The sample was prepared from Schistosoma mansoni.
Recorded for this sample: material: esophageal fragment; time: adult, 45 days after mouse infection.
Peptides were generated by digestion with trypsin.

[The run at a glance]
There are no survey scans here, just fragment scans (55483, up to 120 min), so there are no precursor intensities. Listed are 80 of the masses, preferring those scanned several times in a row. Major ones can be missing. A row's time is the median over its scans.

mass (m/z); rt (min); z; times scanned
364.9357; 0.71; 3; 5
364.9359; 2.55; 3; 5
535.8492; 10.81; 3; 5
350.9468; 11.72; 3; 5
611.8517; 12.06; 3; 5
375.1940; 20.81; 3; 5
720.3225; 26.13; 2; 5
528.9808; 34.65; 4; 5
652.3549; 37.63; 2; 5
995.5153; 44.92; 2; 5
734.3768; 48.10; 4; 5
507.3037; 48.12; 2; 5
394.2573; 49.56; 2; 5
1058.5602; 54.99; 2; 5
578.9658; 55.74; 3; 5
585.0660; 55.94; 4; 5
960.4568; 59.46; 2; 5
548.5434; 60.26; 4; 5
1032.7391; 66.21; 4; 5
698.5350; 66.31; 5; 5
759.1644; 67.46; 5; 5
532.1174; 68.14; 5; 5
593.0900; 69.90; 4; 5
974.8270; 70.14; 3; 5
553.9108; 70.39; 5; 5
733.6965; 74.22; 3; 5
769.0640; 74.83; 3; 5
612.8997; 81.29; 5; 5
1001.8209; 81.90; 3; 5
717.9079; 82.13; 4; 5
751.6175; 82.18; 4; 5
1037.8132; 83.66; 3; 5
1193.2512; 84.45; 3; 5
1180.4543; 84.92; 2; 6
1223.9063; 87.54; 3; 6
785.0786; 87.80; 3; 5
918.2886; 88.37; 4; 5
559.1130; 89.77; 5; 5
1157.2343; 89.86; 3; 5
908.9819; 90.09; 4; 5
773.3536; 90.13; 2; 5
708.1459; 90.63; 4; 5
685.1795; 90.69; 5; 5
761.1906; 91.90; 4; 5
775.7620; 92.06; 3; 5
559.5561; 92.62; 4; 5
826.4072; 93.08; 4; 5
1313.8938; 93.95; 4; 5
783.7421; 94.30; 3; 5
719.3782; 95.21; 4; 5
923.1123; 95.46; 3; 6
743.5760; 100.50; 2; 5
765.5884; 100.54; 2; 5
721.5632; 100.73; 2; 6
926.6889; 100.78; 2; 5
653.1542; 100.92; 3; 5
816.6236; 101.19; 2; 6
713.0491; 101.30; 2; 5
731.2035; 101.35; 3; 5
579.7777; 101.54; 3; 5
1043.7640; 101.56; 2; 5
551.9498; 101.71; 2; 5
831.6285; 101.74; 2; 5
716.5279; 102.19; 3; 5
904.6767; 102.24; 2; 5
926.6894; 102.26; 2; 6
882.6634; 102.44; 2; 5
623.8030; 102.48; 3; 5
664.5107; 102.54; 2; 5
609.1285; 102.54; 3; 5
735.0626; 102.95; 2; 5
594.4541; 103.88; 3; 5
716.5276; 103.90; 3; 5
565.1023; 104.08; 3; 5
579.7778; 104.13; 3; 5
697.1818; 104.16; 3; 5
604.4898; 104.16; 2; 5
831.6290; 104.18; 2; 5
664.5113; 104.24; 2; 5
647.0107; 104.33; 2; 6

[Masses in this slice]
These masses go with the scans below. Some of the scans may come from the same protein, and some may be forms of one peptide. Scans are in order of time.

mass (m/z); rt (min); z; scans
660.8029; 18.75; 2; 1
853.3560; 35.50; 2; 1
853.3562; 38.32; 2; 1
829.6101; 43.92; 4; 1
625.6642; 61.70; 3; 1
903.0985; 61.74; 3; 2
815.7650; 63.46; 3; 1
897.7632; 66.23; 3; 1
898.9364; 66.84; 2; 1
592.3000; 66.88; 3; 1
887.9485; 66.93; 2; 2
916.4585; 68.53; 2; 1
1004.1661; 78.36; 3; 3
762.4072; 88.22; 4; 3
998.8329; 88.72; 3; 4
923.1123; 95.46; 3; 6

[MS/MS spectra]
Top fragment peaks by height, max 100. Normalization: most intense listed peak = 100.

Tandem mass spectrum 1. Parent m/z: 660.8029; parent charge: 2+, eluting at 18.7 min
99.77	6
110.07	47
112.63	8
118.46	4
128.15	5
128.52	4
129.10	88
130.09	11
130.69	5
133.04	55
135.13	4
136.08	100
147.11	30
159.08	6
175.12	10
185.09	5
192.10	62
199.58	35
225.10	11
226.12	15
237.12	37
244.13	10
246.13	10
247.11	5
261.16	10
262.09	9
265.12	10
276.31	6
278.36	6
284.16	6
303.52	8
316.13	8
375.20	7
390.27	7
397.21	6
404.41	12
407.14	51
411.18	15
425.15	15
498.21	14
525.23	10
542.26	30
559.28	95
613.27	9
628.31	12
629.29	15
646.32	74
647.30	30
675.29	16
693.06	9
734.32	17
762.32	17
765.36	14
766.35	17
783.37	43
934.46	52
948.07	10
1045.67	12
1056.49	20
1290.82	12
Fragment matches: 147.11 (y1) | 261.16 (y2) | 375.20 (y3) | 559.28 (y5) | 646.32 (y6) | 783.37 (y7) | 1056.49 (y9) | 265.12 (b2) | 425.15 (b3) | 675.29 (b5) | 762.32 (b6) | 129.10 (y1-H2O) | 130.09 (y1-NH3) | 244.13 (y2-NH3) | 542.26 (y5-NH3) | 628.31 (y6-H2O) | 629.29 (y6-NH3) | 765.36 (y7-H2O) | 247.11 (b2-H2O) | 407.14 (b3-H2O) | 237.12 (a2) | 647.30 (a5) | 734.32 (a6) | 185.09 (internal SP) | 225.10 (internal HS) | 262.09 (internal TC[+57.0215]) | 411.18 (internal C[+57.0215]LH) | 498.21 (internal C[+57.0215]LHS) | 110.07 (immonium H) | 133.04 (immonium C(cam)) | 136.08 (immonium Y)
Possible identities:
* YTC[+57.0215]LHSPSNNK 0.99

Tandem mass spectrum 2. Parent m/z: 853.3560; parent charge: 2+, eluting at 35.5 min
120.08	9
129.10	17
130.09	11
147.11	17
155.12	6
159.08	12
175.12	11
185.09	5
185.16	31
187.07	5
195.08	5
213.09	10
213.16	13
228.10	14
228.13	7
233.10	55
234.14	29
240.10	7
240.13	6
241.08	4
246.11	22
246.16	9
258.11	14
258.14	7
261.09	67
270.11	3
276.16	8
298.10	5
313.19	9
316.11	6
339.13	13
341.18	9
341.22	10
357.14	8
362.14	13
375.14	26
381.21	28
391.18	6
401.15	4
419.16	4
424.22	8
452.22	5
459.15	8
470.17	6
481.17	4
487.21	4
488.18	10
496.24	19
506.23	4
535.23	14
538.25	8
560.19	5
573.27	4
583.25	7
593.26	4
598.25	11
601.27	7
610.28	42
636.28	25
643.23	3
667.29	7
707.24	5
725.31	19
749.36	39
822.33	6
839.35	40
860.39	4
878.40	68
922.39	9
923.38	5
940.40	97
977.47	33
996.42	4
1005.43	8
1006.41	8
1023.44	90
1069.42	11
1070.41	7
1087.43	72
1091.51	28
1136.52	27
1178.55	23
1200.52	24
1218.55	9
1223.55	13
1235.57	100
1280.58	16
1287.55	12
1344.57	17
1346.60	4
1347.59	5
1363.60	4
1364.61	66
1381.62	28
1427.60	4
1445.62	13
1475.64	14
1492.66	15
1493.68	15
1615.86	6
Fragment matches: 147.11 (y1) | 234.14 (y2) | 381.21 (y3) | 496.24 (y4) | 610.28 (y5) | 725.31 (y6) | 839.35 (y7) | 940.40 (y8) | 1087.43 (y9) | 1200.52 (y10) | 1287.55 (y11) | 1344.57 (y12) | 1445.62 (y13) | 261.09 (b2) | 362.14 (b3) | 419.16 (b4) | 129.10 (y1-H2O) | 130.09 (y1-NH3) | 593.26 (y5-NH3) | 822.33 (y7-NH3) | 922.39 (y8-H2O) | 923.38 (y8-NH3) | 1023.44 (y9-CH4SO) | 1069.42 (y9-H2O) | 1070.41 (y9-NH3) | 1136.52 (y10-CH4SO) | 1223.55 (y11-CH4SO) | 1280.58 (y12-CH4SO) | 1381.62 (y13-CH4SO) | 1427.60 (y13-H2O) | 401.15 (b4-H2O) | 488.18 (b5-H2O) | 601.27 (b6-H2O) | 233.10 (a2) | 228.10 (internal TGS-H2O) | 240.13 (internal GSI-H2O) | 246.11 (internal TGS) | 258.14 (internal GSI) | 459.15 (internal NDND) | 120.08 (immonium F)
Possible identities:
* METGSIM[+15.9949]TNDNDFSK 0.99
Looks chimeric with: IVQEGSNVELTC[+57.0215]EAR, charge 2, m/z 852.92; its peaks: 175.12 (y1) | 213.16 (b2) | 246.16 (y2) | 341.22 (b3) | 535.23 (y4) | 636.28 (y5) | 749.36 (y6) | 878.40 (y7) | 977.47 (y8) | 1091.51 (y9) | 1178.55 (y10) | 1235.57 (y11) | 1364.61 (y12) | 1492.66 (y13)

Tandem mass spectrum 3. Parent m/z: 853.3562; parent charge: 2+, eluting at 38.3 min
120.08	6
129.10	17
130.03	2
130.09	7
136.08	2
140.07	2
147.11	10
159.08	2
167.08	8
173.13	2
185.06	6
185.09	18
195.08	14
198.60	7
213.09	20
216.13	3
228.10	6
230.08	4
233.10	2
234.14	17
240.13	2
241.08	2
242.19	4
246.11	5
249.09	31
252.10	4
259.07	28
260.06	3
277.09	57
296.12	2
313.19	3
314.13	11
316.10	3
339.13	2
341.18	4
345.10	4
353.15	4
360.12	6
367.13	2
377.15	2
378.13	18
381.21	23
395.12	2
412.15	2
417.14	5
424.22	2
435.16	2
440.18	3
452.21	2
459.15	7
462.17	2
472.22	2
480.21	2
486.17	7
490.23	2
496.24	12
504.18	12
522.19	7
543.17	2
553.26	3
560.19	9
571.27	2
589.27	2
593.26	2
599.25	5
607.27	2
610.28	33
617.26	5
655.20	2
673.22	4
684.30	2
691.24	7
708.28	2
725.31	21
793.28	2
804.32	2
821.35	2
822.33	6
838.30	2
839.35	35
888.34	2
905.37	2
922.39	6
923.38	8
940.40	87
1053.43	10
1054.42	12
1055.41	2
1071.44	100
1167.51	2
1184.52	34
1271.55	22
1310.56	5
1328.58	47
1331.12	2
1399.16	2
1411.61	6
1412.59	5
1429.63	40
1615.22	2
Same precursor as scan 2, but 3 min later. A modification may sit on another residue here, which would move the fragments between the two sites. Shared peaks include that scan's y1, y2, y3, y4, y5, y6, y7 and y8.
Fragment matches: 147.11 (y1) | 234.14 (y2) | 381.21 (y3) | 496.24 (y4) | 610.28 (y5) | 725.31 (y6) | 839.35 (y7) | 940.40 (y8) | 1071.44 (y9) | 1184.52 (y10) | 1271.55 (y11) | 1328.58 (y12) | 1429.63 (y13) | 277.09 (b2) | 378.13 (b3) | 435.16 (b4) | 522.19 (b5) | 129.10 (y1-H2O) | 130.09 (y1-NH3) | 216.13 (y2-H2O) | 593.26 (y5-NH3) | 708.28 (y6-NH3) | 821.35 (y7-H2O) | 822.33 (y7-NH3) | 922.39 (y8-H2O) | 923.38 (y8-NH3) | 1053.43 (y9-H2O) | 1054.42 (y9-NH3) | 1167.51 (y10-NH3) | 1310.56 (y12-H2O) | 1411.61 (y13-H2O) | 1412.59 (y13-NH3) | 213.09 (b2-CH4SO) | 259.07 (b2-H2O) | 314.13 (b3-CH4SO) | 360.12 (b3-H2O) | 417.14 (b4-H2O) | 504.18 (b5-H2O) | 617.26 (b6-H2O) | 249.09 (a2) | 159.08 (internal TG) | 228.10 (internal TGS-H2O) | 230.08 (internal ND) | 233.10 (internal MT) | 246.11 (internal TGS) | 345.10 (internal DND) | 377.15 (internal NDF) | 459.15 (internal NDND) | 462.17 (internal MTND) | 120.08 (immonium F)
Possible identities:
* M[+15.9949]ETGSIMTNDNDFSK 0.99

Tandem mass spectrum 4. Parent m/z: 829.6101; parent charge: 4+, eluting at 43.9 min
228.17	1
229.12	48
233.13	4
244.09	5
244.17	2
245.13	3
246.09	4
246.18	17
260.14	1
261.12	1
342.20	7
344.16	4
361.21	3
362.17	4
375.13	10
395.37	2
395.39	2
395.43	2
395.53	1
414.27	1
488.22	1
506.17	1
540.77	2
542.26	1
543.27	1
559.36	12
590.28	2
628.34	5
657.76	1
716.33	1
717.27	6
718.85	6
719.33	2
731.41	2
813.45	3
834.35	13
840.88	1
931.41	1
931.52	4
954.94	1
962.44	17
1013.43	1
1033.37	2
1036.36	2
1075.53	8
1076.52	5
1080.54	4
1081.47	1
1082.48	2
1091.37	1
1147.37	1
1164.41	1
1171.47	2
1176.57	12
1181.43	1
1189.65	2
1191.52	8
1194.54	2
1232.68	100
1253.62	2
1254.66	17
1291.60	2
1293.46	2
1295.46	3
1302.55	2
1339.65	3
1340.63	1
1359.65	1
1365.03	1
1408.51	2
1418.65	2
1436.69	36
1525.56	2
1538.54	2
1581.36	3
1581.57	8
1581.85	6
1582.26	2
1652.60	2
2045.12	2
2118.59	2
Fragment matches: 246.18 (y2) | 361.21 (y3) | 590.28 (y5) | 719.33 (y6) | 834.35 (y7) | 962.44 (y8) | 1075.53 (y9) | 1176.57 (y10) | 1339.65 (y11) | 1436.69 (y12) | 718.85 (y12^2+) | 954.94 (y16^2+) | 229.12 (b2) | 342.20 (b3) | 716.33 (b6) | 228.17 (y2-H2O) | 344.16 (internal PYT-H2O) | 362.17 (internal PYT) | 375.13 (internal MNE) | 488.22 (internal EIMN) | 506.17 (internal MNEM)
Possible identities:
* VEIMNEMKSDDDNDDQPYTIKDENDDVK 0.99

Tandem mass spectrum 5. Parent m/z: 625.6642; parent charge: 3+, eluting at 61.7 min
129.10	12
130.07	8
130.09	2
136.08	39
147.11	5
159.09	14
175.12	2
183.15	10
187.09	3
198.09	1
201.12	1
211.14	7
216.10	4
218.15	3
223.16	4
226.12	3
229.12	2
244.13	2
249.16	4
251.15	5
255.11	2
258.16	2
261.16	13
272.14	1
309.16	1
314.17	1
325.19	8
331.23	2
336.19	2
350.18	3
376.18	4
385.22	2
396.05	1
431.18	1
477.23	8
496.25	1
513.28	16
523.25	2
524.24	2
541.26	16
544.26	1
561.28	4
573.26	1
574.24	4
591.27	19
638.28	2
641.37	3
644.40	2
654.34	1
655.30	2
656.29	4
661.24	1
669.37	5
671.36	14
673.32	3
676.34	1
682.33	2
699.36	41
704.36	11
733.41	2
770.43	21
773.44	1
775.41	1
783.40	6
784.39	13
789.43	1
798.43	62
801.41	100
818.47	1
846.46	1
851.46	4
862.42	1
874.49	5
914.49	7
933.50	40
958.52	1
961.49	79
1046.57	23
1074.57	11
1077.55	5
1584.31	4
Fragment matches: 147.11 (y1) | 261.16 (y2) | 376.18 (y3) | 477.23 (y4) | 591.27 (y5) | 704.36 (y6) | 801.41 (y7) | 914.49 (y8) | 1077.55 (y9) | 272.14 (b2) | 385.22 (b3) | 513.28 (b4) | 699.36 (b5) | 350.18 (b5^2+) | 798.43 (b6) | 961.49 (b7) | 1074.57 (b8) | 129.10 (y1-H2O) | 130.09 (y1-NH3) | 244.13 (y2-NH3) | 573.26 (y5-H2O) | 574.24 (y5-NH3) | 783.40 (y7-H2O) | 784.39 (y7-NH3) | 255.11 (b2-NH3) | 496.25 (b4-NH3) | 682.33 (b5-NH3) | 671.36 (a5) | 770.43 (a6) | 933.50 (a7) | 1046.57 (a8) | 183.15 (internal IP-CO) | 198.09 (internal NT-H2O) | 211.14 (internal IP) | 216.10 (internal NT) | 325.19 (internal PLN) | 541.26 (internal PLNTD) | 655.30 (internal PLNTDN) | 136.08 (immonium Y) | 159.09 (immonium W)
Possible identities:
* DRLQWVYIPLNTDNK 0.99
Looks chimeric with: HLFYHADTNKDGLLTEAEIIAK, charge 4, m/z 625.58; its peaks: 218.15 (y2) | 251.15 (b2) | 331.23 (y3) | 561.28 (b4) | 644.40 (y6) | 773.44 (y7) | 874.49 (y8)

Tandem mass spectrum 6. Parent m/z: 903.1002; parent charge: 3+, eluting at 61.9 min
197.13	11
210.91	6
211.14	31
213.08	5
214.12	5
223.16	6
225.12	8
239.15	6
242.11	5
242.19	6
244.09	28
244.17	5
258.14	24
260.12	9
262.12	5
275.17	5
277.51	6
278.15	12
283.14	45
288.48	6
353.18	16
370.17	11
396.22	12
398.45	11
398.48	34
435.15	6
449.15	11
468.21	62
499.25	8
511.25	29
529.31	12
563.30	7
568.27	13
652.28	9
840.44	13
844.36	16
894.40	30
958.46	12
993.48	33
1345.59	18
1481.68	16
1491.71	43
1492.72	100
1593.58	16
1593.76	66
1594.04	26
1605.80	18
Fragment matches: 278.15 (y2) | 652.28 (y5) | 894.40 (y7) | 993.48 (y8) | 1491.71 (y13) | 260.12 (b3) | 242.11 (b3-H2O)
Possible identities:
* TASPGQLDWM[+15.9949]LPSGEKVEIMNEMK 0.90

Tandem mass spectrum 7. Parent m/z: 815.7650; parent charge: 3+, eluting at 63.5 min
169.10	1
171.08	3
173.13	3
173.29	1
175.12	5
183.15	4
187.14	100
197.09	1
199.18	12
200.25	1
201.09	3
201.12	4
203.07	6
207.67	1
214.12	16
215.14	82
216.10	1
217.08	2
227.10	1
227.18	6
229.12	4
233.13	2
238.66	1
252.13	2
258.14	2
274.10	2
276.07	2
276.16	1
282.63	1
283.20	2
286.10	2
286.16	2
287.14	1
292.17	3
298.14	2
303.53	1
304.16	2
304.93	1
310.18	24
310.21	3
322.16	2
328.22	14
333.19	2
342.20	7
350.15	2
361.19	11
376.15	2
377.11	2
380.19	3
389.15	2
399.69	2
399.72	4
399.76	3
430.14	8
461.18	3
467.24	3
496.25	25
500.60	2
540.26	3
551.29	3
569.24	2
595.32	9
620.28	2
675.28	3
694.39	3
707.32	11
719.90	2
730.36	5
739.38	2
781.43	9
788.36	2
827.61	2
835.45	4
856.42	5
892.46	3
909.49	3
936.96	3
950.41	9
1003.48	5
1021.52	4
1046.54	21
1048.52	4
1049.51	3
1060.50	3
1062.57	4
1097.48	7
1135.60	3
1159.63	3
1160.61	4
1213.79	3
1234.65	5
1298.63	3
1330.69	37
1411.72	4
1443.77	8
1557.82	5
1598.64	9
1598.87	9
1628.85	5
Fragment matches: 310.18 (y2) | 496.25 (y3) | 595.32 (y4) | 694.39 (y5) | 781.43 (y6) | 909.49 (y7) | 1046.54 (y8) | 1159.63 (y9) | 1330.69 (y11) | 1443.77 (y12) | 1557.82 (y13) | 1628.85 (y14) | 215.14 (b2) | 328.22 (b3) | 292.17 (y2-H2O) | 892.46 (y7-NH3) | 936.96 (y16-NH3^2+) | 310.21 (b3-H2O) | 187.14 (a2) | 199.18 (internal LI-CO) | 201.12 (internal LD-CO) | 216.10 (internal QS) | 227.18 (internal LI) | 229.12 (internal LD) | 276.07 (internal DC[+57.0215]) | 286.16 (internal VW) | 287.14 (internal TAN) | 322.16 (internal WY-CO) | 342.20 (internal ILD) | 350.15 (internal WY) | 377.11 (internal DC[+57.0215]T) | 389.15 (internal LDC[+57.0215])
Possible identities:
* TLILDC[+57.0215]TANLGNLHQSVVWYK 0.90

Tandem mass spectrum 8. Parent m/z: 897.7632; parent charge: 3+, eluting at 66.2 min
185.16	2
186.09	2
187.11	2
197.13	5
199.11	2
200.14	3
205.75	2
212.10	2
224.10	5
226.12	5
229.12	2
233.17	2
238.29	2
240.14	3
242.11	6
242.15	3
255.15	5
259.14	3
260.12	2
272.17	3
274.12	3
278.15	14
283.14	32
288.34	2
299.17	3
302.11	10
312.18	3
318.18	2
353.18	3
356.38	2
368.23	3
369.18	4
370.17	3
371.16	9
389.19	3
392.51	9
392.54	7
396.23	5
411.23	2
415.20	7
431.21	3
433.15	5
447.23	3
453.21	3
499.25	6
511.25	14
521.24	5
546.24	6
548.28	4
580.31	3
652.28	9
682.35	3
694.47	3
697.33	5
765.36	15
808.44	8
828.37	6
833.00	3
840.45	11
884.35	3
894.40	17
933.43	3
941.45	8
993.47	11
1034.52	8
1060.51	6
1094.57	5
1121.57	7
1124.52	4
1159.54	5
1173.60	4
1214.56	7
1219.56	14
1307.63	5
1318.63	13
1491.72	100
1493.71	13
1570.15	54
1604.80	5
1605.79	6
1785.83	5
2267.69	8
Against scan 6, the neutral mass is about 16.01 Da lighter. Shared peaks include scan 6's b3, y2, y5, y7, y8 and y13.
Fragment matches: 278.15 (y2) | 521.24 (y4) | 652.28 (y5) | 765.36 (y6) | 894.40 (y7) | 993.47 (y8) | 1121.57 (y9) | 1307.63 (y11) | 1491.72 (y13) | 1604.80 (y14) | 260.12 (b3) | 389.19 (y3-H2O) | 1159.54 (y20-NH3^2+) | 242.11 (b3-H2O) | 283.14 (internal PGQ) | 299.17 (internal GQL) | 370.17 (internal SPGQ) | 371.16 (internal PSGE) | 396.23 (internal PGQL) | 415.20 (internal LDW) | 431.21 (internal WML) | 433.15 (internal DWM) | 499.25 (internal PSGEK) | 511.25 (internal PGQLD) | 546.24 (internal LDWM) | 697.33 (internal PGQLDW) | 1605.79 (y14 iso1)
Possible identities:
* TASPGQLDWMLPSGEKVEIMNEMK 0.90

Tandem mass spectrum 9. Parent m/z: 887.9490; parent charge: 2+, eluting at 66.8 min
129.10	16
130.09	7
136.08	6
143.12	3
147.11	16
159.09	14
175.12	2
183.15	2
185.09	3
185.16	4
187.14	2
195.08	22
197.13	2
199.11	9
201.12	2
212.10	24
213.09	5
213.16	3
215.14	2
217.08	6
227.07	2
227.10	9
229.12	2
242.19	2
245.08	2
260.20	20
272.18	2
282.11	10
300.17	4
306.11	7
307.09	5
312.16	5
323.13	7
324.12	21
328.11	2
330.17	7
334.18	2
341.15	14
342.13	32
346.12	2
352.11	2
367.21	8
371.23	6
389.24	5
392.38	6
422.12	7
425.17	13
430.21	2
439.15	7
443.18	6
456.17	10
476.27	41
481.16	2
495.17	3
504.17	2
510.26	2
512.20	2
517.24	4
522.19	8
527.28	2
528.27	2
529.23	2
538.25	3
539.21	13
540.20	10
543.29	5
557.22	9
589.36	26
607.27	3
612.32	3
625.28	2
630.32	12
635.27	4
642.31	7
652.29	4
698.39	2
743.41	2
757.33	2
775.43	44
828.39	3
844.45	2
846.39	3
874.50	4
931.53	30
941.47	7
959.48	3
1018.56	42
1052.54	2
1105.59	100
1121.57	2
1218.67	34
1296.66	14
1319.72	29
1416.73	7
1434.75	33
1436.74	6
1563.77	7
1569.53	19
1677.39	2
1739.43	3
Fragment matches: 147.11 (y1) | 260.20 (y2) | 389.24 (y3) | 476.27 (y4) | 589.36 (y5) | 775.43 (y6) | 874.50 (y7) | 931.53 (y8) | 1018.56 (y9) | 1105.59 (y10) | 1218.67 (y11) | 1319.72 (y12) | 1434.75 (y13) | 212.10 (b2) | 341.15 (b3) | 456.17 (b4) | 557.22 (b5) | 757.33 (b7) | 129.10 (y1-H2O) | 130.09 (y1-NH3) | 242.19 (y2-H2O) | 371.23 (y3-H2O) | 1416.73 (y13-H2O) | 195.08 (b2-NH3) | 323.13 (b3-H2O) | 324.12 (b3-NH3) | 439.15 (b4-NH3) | 539.21 (b5-H2O) | 652.29 (b6-H2O) | 529.23 (a5) | 187.14 (internal TL-CO) | 197.13 (internal TL-H2O) | 199.11 (internal PE-CO) | 201.12 (internal LS) | 215.14 (internal TL) | 217.08 (internal DT) | 227.07 (internal ED-H2O) | 227.10 (internal PE) | 245.08 (internal ED) | 272.18 (internal WL-CO) | 300.17 (internal WL) | 312.16 (internal DTL-H2O) | 328.11 (internal EDT-H2O) | 330.17 (internal DTL) | 342.13 (internal PED) | 346.12 (internal EDT) | 430.21 (internal SGVW) | 443.18 (internal PEDT) | 159.09 (immonium W)
Possible identities:
* NPEDTLSSGVWLSELK 0.99

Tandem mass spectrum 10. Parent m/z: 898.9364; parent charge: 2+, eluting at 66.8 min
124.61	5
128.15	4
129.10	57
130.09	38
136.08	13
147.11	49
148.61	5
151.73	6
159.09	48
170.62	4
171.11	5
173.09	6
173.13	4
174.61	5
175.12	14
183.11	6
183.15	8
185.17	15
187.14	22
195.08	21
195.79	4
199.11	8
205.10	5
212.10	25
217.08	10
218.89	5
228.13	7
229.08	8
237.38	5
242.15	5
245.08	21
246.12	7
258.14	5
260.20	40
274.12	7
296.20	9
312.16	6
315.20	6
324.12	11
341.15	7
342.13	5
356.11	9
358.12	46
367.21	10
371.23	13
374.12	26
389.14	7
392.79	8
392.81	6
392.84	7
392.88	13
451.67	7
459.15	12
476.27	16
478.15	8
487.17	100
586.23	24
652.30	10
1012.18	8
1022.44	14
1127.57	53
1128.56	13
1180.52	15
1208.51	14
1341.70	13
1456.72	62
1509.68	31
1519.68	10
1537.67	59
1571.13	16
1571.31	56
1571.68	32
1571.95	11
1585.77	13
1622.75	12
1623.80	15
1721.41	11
Relative to scan 9, the neutral mass is about 21.97 Da heavier. Recurring here: scan 9's b2, b3, y1, y2 and y4. Moved by the same mass: that scan's b4 to 478.15, y13 to 1456.72.
Fragment matches: 147.11 (y1) | 260.20 (y2) | 476.27 (y4) | 1456.72 (y13) | 1585.77 (y14) | 212.10 (b2) | 341.15 (b3) | 478.15 (b4) | 1022.44 (b10) | 1208.51 (b11) | 1537.67 (b14) | 129.10 (y1-H2O) | 130.09 (y1-NH3) | 371.23 (y3-H2O) | 195.08 (b2-NH3) | 324.12 (b3-NH3) | 1180.52 (a11) | 1509.68 (a14) | 159.09 (immonium W)
Possible identities:
* NPEDTLSSGVWLSELK + a sodium ion in place of a proton (+21.982 Da) (site open) 0.90

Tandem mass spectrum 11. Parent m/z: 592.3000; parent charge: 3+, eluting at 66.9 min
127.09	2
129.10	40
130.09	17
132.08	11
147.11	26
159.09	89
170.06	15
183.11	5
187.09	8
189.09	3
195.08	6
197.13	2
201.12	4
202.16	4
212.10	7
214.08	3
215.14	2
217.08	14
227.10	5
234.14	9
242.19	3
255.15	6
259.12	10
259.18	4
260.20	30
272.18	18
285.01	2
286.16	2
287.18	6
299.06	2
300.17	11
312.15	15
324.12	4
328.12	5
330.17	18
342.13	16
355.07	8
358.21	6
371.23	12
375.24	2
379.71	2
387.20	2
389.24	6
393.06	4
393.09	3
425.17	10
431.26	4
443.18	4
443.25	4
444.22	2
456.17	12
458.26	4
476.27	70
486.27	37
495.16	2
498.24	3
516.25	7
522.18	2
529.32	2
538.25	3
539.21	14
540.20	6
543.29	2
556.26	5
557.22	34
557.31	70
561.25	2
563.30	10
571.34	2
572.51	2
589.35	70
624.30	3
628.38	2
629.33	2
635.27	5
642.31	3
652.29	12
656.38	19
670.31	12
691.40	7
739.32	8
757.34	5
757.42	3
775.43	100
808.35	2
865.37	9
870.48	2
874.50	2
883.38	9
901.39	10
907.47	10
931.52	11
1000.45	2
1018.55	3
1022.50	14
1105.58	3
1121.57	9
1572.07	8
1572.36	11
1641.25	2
Same neutral mass as scan 9, in a different charge state and at about the same time. Recurring here: that scan's y3, y4, y5, y6, y7, y8, y9 and y10.
Fragment matches: 147.11 (y1) | 260.20 (y2) | 389.24 (y3) | 476.27 (y4) | 589.35 (y5) | 775.43 (y6) | 874.50 (y7) | 931.52 (y8) | 1018.55 (y9) | 1105.58 (y10) | 212.10 (b2) | 456.17 (b4) | 557.22 (b5) | 670.31 (b6) | 757.34 (b7) | 901.39 (b9) | 1000.45 (b10) | 129.10 (y1-H2O) | 130.09 (y1-NH3) | 242.19 (y2-H2O) | 371.23 (y3-H2O) | 458.26 (y4-H2O) | 571.34 (y5-H2O) | 757.42 (y6-H2O) | 379.71 (y6-NH3^2+) | 195.08 (b2-NH3) | 324.12 (b3-NH3) | 539.21 (b5-H2O) | 540.20 (b5-NH3) | 652.29 (b6-H2O) | 739.32 (b7-H2O) | 883.38 (b9-H2O) | 642.31 (a6) | 183.11 (internal LS-H2O) | 189.09 (internal DT-CO) | 197.13 (internal TL-H2O) | 201.12 (internal LS) | 215.14 (internal TL) | 217.08 (internal DT) | 227.10 (internal PE) | 272.18 (internal WL-CO) | 286.16 (internal VW) | 300.17 (internal WL) | 312.15 (internal DTL-H2O) | 330.17 (internal DTL) | 342.13 (internal PED) | 387.20 (internal WLS) | 443.18 (internal PEDT) | 443.25 (internal LSEL) | 486.27 (internal VWLS) | 516.25 (internal WLSE) | 556.26 (internal PEDTL) | 159.09 (immonium W)
Possible identities:
* NPEDTLSSGVWLSELK 0.99

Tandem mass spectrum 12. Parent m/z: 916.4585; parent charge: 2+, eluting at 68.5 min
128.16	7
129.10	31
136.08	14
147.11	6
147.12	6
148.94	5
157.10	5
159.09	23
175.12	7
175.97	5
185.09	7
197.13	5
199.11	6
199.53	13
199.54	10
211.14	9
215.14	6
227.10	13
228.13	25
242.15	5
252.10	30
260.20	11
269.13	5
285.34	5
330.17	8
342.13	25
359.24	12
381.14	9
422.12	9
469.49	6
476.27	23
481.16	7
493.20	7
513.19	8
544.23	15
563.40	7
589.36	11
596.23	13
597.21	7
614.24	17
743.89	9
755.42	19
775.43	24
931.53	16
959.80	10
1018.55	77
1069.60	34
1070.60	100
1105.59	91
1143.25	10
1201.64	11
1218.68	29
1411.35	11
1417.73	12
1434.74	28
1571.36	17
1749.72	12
Against scan 9, the neutral mass is about 57.02 Da heavier. Recurring here: that scan's y4, y5, y6, y8, y9, y10, y11 and y13. Shifted by that mass: that scan's b2 to 269.13, b4 to 513.19, b5 to 614.24.
Fragment matches: 147.11 (y1) | 260.20 (y2) | 476.27 (y4) | 589.36 (y5) | 775.43 (y6) | 931.53 (y8) | 1018.55 (y9) | 1105.59 (y10) | 1218.68 (y11) | 1434.74 (y13) | 269.13 (b2) | 513.19 (b4) | 614.24 (b5) | 129.10 (y1-H2O) | 1201.64 (y11-NH3) | 1417.73 (y13-NH3) | 252.10 (b2-NH3) | 381.14 (b3-NH3) | 596.23 (b5-H2O) | 597.21 (b5-NH3) | 157.10 (internal GV) | 197.13 (internal TL-H2O) | 199.11 (internal PE-CO) | 215.14 (internal TL) | 227.10 (internal PE) | 330.17 (internal DTL) | 342.13 (internal PED) | 159.09 (immonium W)
Possible identities:
* [+57.0215]-NPEDTLSSGVWLSELK 0.55
* anything else 0.45

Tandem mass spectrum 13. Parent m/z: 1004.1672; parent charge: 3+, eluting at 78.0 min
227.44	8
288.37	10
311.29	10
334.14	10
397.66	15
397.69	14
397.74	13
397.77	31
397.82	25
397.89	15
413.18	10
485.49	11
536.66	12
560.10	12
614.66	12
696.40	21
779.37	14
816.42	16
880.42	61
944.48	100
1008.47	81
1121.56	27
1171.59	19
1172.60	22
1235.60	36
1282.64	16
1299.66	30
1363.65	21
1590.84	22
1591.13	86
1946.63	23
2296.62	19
Fragment matches: 779.37 (y6) | 880.42 (y7) | 1008.47 (y8) | 1121.56 (y9) | 1235.60 (y10) | 1363.65 (y11) | 696.40 (b7) | 816.42 (y7-CH4SO) | 944.48 (y8-CH4SO) | 1299.66 (y11-CH4SO) | 334.14 (internal GEF)
Possible identities:
* VKNSPGIIGEFMC[+57.0215]TIQNIQTTM[+15.9949]NIER 0.90

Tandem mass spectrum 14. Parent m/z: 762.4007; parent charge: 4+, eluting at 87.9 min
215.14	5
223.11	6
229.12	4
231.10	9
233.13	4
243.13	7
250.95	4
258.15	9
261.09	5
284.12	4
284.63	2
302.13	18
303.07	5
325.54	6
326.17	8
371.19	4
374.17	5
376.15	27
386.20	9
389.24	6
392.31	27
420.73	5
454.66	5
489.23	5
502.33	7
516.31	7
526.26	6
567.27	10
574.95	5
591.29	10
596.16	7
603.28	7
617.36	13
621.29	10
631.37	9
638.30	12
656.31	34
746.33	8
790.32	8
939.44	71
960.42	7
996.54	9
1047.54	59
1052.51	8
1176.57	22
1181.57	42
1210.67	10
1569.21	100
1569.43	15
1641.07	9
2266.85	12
Fragment matches: 516.31 (y4) | 617.36 (y5) | 996.54 (y8) | 1210.67 (y10) | 656.31 (b6) | 939.44 (b8) | 1052.51 (b9) | 1181.57 (b10) | 591.29 (b10^2+) | 258.15 (y2-NH3) | 386.20 (y3-NH3) | 638.30 (b6-H2O) | 284.12 (internal TEA-H2O) | 302.13 (internal TEA)
Possible identities:
* RPNSNSPWLEITEAIQTIEHITIQQK 0.90

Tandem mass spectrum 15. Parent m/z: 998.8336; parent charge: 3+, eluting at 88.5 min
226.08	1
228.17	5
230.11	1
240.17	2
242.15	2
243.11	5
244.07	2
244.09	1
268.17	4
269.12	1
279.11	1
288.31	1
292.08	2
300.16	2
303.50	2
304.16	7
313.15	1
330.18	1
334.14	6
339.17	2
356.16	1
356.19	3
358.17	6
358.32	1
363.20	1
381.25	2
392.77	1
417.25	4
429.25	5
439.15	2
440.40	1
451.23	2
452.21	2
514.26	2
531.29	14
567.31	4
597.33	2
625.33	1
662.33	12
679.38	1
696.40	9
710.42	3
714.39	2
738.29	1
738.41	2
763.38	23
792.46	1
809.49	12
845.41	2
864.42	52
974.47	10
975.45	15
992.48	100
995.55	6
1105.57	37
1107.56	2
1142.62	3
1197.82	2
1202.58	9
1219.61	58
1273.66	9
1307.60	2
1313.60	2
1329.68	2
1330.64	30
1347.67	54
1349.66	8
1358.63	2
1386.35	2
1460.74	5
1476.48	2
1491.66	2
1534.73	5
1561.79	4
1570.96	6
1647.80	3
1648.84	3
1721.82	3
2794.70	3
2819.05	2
Relative to scan 13, the neutral mass is about 16.00 Da lighter. Recurring here: that scan's b7. Shifted by that mass: scan 13's y6 to 763.38, y7 to 864.42, y8 to 992.48, y9 to 1105.57, y10 to 1219.61.
Fragment matches: 304.16 (y2) | 417.25 (y3) | 531.29 (y4) | 662.33 (y5) | 763.38 (y6) | 864.42 (y7) | 992.48 (y8) | 1105.57 (y9) | 1219.61 (y10) | 1347.67 (y11) | 1460.74 (y12) | 1561.79 (y13) | 1721.82 (y14) | 228.17 (b2) | 429.25 (b4) | 696.40 (b7) | 809.49 (b8) | 995.55 (b10) | 1142.62 (b11) | 1273.66 (b12) | 1534.73 (b14) | 514.26 (y4-NH3) | 974.47 (y8-H2O) | 975.45 (y8-NH3) | 1202.58 (y10-NH3) | 1330.64 (y11-NH3) | 679.38 (b7-NH3) | 792.46 (b8-NH3) | 1107.56 (b20-H2O^2+) | 230.11 (internal QT) | 242.15 (internal IQ) | 243.11 (internal QN) | 268.17 (internal PGI) | 279.11 (internal FM) | 292.08 (internal MC[+57.0215]) | 300.16 (internal IGE) | 330.18 (internal KNS) | 334.14 (internal GEF) | 356.16 (internal NSPG) | 356.19 (internal IQN) | 381.25 (internal PGII) | 439.15 (internal FMC[+57.0215]) | 567.31 (internal PGIIGE)
Possible identities:
* VKNSPGIIGEFMC[+57.0215]TIQNIQTTMNIER 0.99

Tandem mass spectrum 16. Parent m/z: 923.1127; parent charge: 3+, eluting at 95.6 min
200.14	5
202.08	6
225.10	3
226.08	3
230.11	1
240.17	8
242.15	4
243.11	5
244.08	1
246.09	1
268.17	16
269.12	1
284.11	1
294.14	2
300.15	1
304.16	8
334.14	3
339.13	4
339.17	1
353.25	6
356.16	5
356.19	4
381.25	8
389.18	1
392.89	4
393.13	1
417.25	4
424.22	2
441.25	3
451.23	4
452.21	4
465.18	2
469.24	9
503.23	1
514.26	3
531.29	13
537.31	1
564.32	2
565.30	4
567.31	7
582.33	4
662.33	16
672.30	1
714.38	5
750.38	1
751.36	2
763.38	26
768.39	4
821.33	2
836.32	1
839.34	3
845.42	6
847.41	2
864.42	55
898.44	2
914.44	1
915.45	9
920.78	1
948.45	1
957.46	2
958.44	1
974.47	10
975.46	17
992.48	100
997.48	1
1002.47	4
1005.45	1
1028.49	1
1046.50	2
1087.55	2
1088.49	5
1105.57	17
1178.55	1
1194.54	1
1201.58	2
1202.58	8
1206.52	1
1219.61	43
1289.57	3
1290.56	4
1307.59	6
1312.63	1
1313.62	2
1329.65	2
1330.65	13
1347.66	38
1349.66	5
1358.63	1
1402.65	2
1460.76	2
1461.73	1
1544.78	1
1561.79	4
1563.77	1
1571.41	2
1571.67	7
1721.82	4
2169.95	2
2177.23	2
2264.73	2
Against scan 15, this peptide measures about 227.16 Da lighter. The peaks in common include that scan's y7, y8, y9, y10, y11, y12, y13 and y14. Shifted by that mass: that scan's b4 to 202.08 (b2 here), b7 to 469.24 (b5 here), b8 to 582.33 (b6 here), b10 to 768.39 (b8 here), b11 to 915.45 (b9 here).
Fragment matches: 304.16 (y2) | 417.25 (y3) | 531.29 (y4) | 662.33 (y5) | 763.38 (y6) | 864.42 (y7) | 992.48 (y8) | 1105.57 (y9) | 1219.61 (y10) | 1347.66 (y11) | 1460.76 (y12) | 1561.79 (y13) | 1721.82 (y14) | 202.08 (b2) | 356.16 (b4) | 469.24 (b5) | 582.33 (b6) | 768.39 (b8) | 915.45 (b9) | 1046.50 (b10) | 1206.52 (b11) | 1307.59 (b12) | 514.26 (y4-NH3) | 847.41 (y7-NH3) | 974.47 (y8-H2O) | 975.46 (y8-NH3) | 1087.55 (y9-H2O) | 1202.58 (y10-NH3) | 1329.65 (y11-H2O) | 1330.65 (y11-NH3) | 1544.78 (y13-NH3) | 339.13 (b4-NH3) | 451.23 (b5-H2O) | 452.21 (b5-NH3) | 564.32 (b6-H2O) | 565.30 (b6-NH3) | 750.38 (b8-H2O) | 751.36 (b8-NH3) | 898.44 (b9-NH3) | 1028.49 (b10-H2O) | 1289.57 (b12-H2O) | 1290.56 (b12-NH3) | 1402.65 (b13-H2O) | 441.25 (a5) | 230.11 (internal QT) | 242.15 (internal IQ) | 243.11 (internal QN) | 246.09 (internal MN) | 268.17 (internal PGI) | 300.15 (internal IGE) | 334.14 (internal GEF) | 356.19 (internal IQN) | 381.25 (internal PGII) | 393.13 (internal MC[+57.0215]T) | 465.18 (internal GEFM) | 503.23 (internal C[+57.0215]TIQ) | 567.31 (internal PGIIGE)
Possible identities:
* NSPGIIGEFMC[+57.0215]TIQNIQTTMNIER 0.99

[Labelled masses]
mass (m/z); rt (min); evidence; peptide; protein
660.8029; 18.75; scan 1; YTC[+57.0215]LHSPSNNK; 200-kDa GPI-anchored surface glycoprotein (A0A3Q0KCT5)
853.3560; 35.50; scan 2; METGSIM[+15.9949]TNDNDFSK; 200-kDa GPI-anchored surface glycoprotein (A0A3Q0KCT5)
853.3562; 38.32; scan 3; M[+15.9949]ETGSIMTNDNDFSK; 200-kDa GPI-anchored surface glycoprotein (A0A3Q0KCT5)
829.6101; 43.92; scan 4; VEIMNEMKSDDDNDDQPYTIKDENDDVK; 200-kDa GPI-anchored surface glycoprotein (A0A3Q0KCT5)
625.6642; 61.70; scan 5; DRLQWVYIPLNTDNK; 200-kDa GPI-anchored surface glycoprotein (A0A3Q0KCT5)
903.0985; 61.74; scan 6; TASPGQLDWM[+15.9949]LPSGEKVEIMNEMK; 200-kDa GPI-anchored surface glycoprotein (A0A3Q0KCT5)
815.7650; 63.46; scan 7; TLILDC[+57.0215]TANLGNLHQSVVWYK; 200-kDa GPI-anchored surface glycoprotein (A0A3Q0KCT5)
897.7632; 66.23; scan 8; TASPGQLDWMLPSGEKVEIMNEMK; 200-kDa GPI-anchored surface glycoprotein (A0A3Q0KCT5)
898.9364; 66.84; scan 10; NPEDTLSSGVWLSELK and a sodium ion in place of a proton (+21.982 Da), position not fixed by the fragments; 200-kDa GPI-anchored surface glycoprotein (A0A3Q0KCT5)
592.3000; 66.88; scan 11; NPEDTLSSGVWLSELK; 200-kDa GPI-anchored surface glycoprotein (A0A3Q0KCT5)
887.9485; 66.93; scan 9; NPEDTLSSGVWLSELK; 200-kDa GPI-anchored surface glycoprotein (A0A3Q0KCT5)
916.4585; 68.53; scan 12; [+57.0215]-NPEDTLSSGVWLSELK (uncertain); 200-kDa GPI-anchored surface glycoprotein (A0A3Q0KCT5), if the peptide is right
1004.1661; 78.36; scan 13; VKNSPGIIGEFMC[+57.0215]TIQNIQTTM[+15.9949]NIER; 200-kDa GPI-anchored surface glycoprotein (A0A3Q0KCT5)
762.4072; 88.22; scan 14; RPNSNSPWLEITEAIQTIEHITIQQK; 200-kDa GPI-anchored surface glycoprotein (A0A3Q0KCT5)
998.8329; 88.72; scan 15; VKNSPGIIGEFMC[+57.0215]TIQNIQTTMNIER; 200-kDa GPI-anchored surface glycoprotein (A0A3Q0KCT5)
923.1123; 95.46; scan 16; NSPGIIGEFMC[+57.0215]TIQNIQTTMNIER; 200-kDa GPI-anchored surface glycoprotein (A0A3Q0KCT5)

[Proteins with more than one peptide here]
- Scans 1, 2, 3, 4, 5, 6, 7, 8, 9, 10, 11, 13, 14, 15 and 16: 10 peptides of 200-kDa GPI-anchored surface glycoprotein (A0A3Q0KCT5). These scans cover residues 1221-1264, 1282-1292, 1318-1421 and 1461-1475 of its 1679 residues. Scan 12 may belong here too.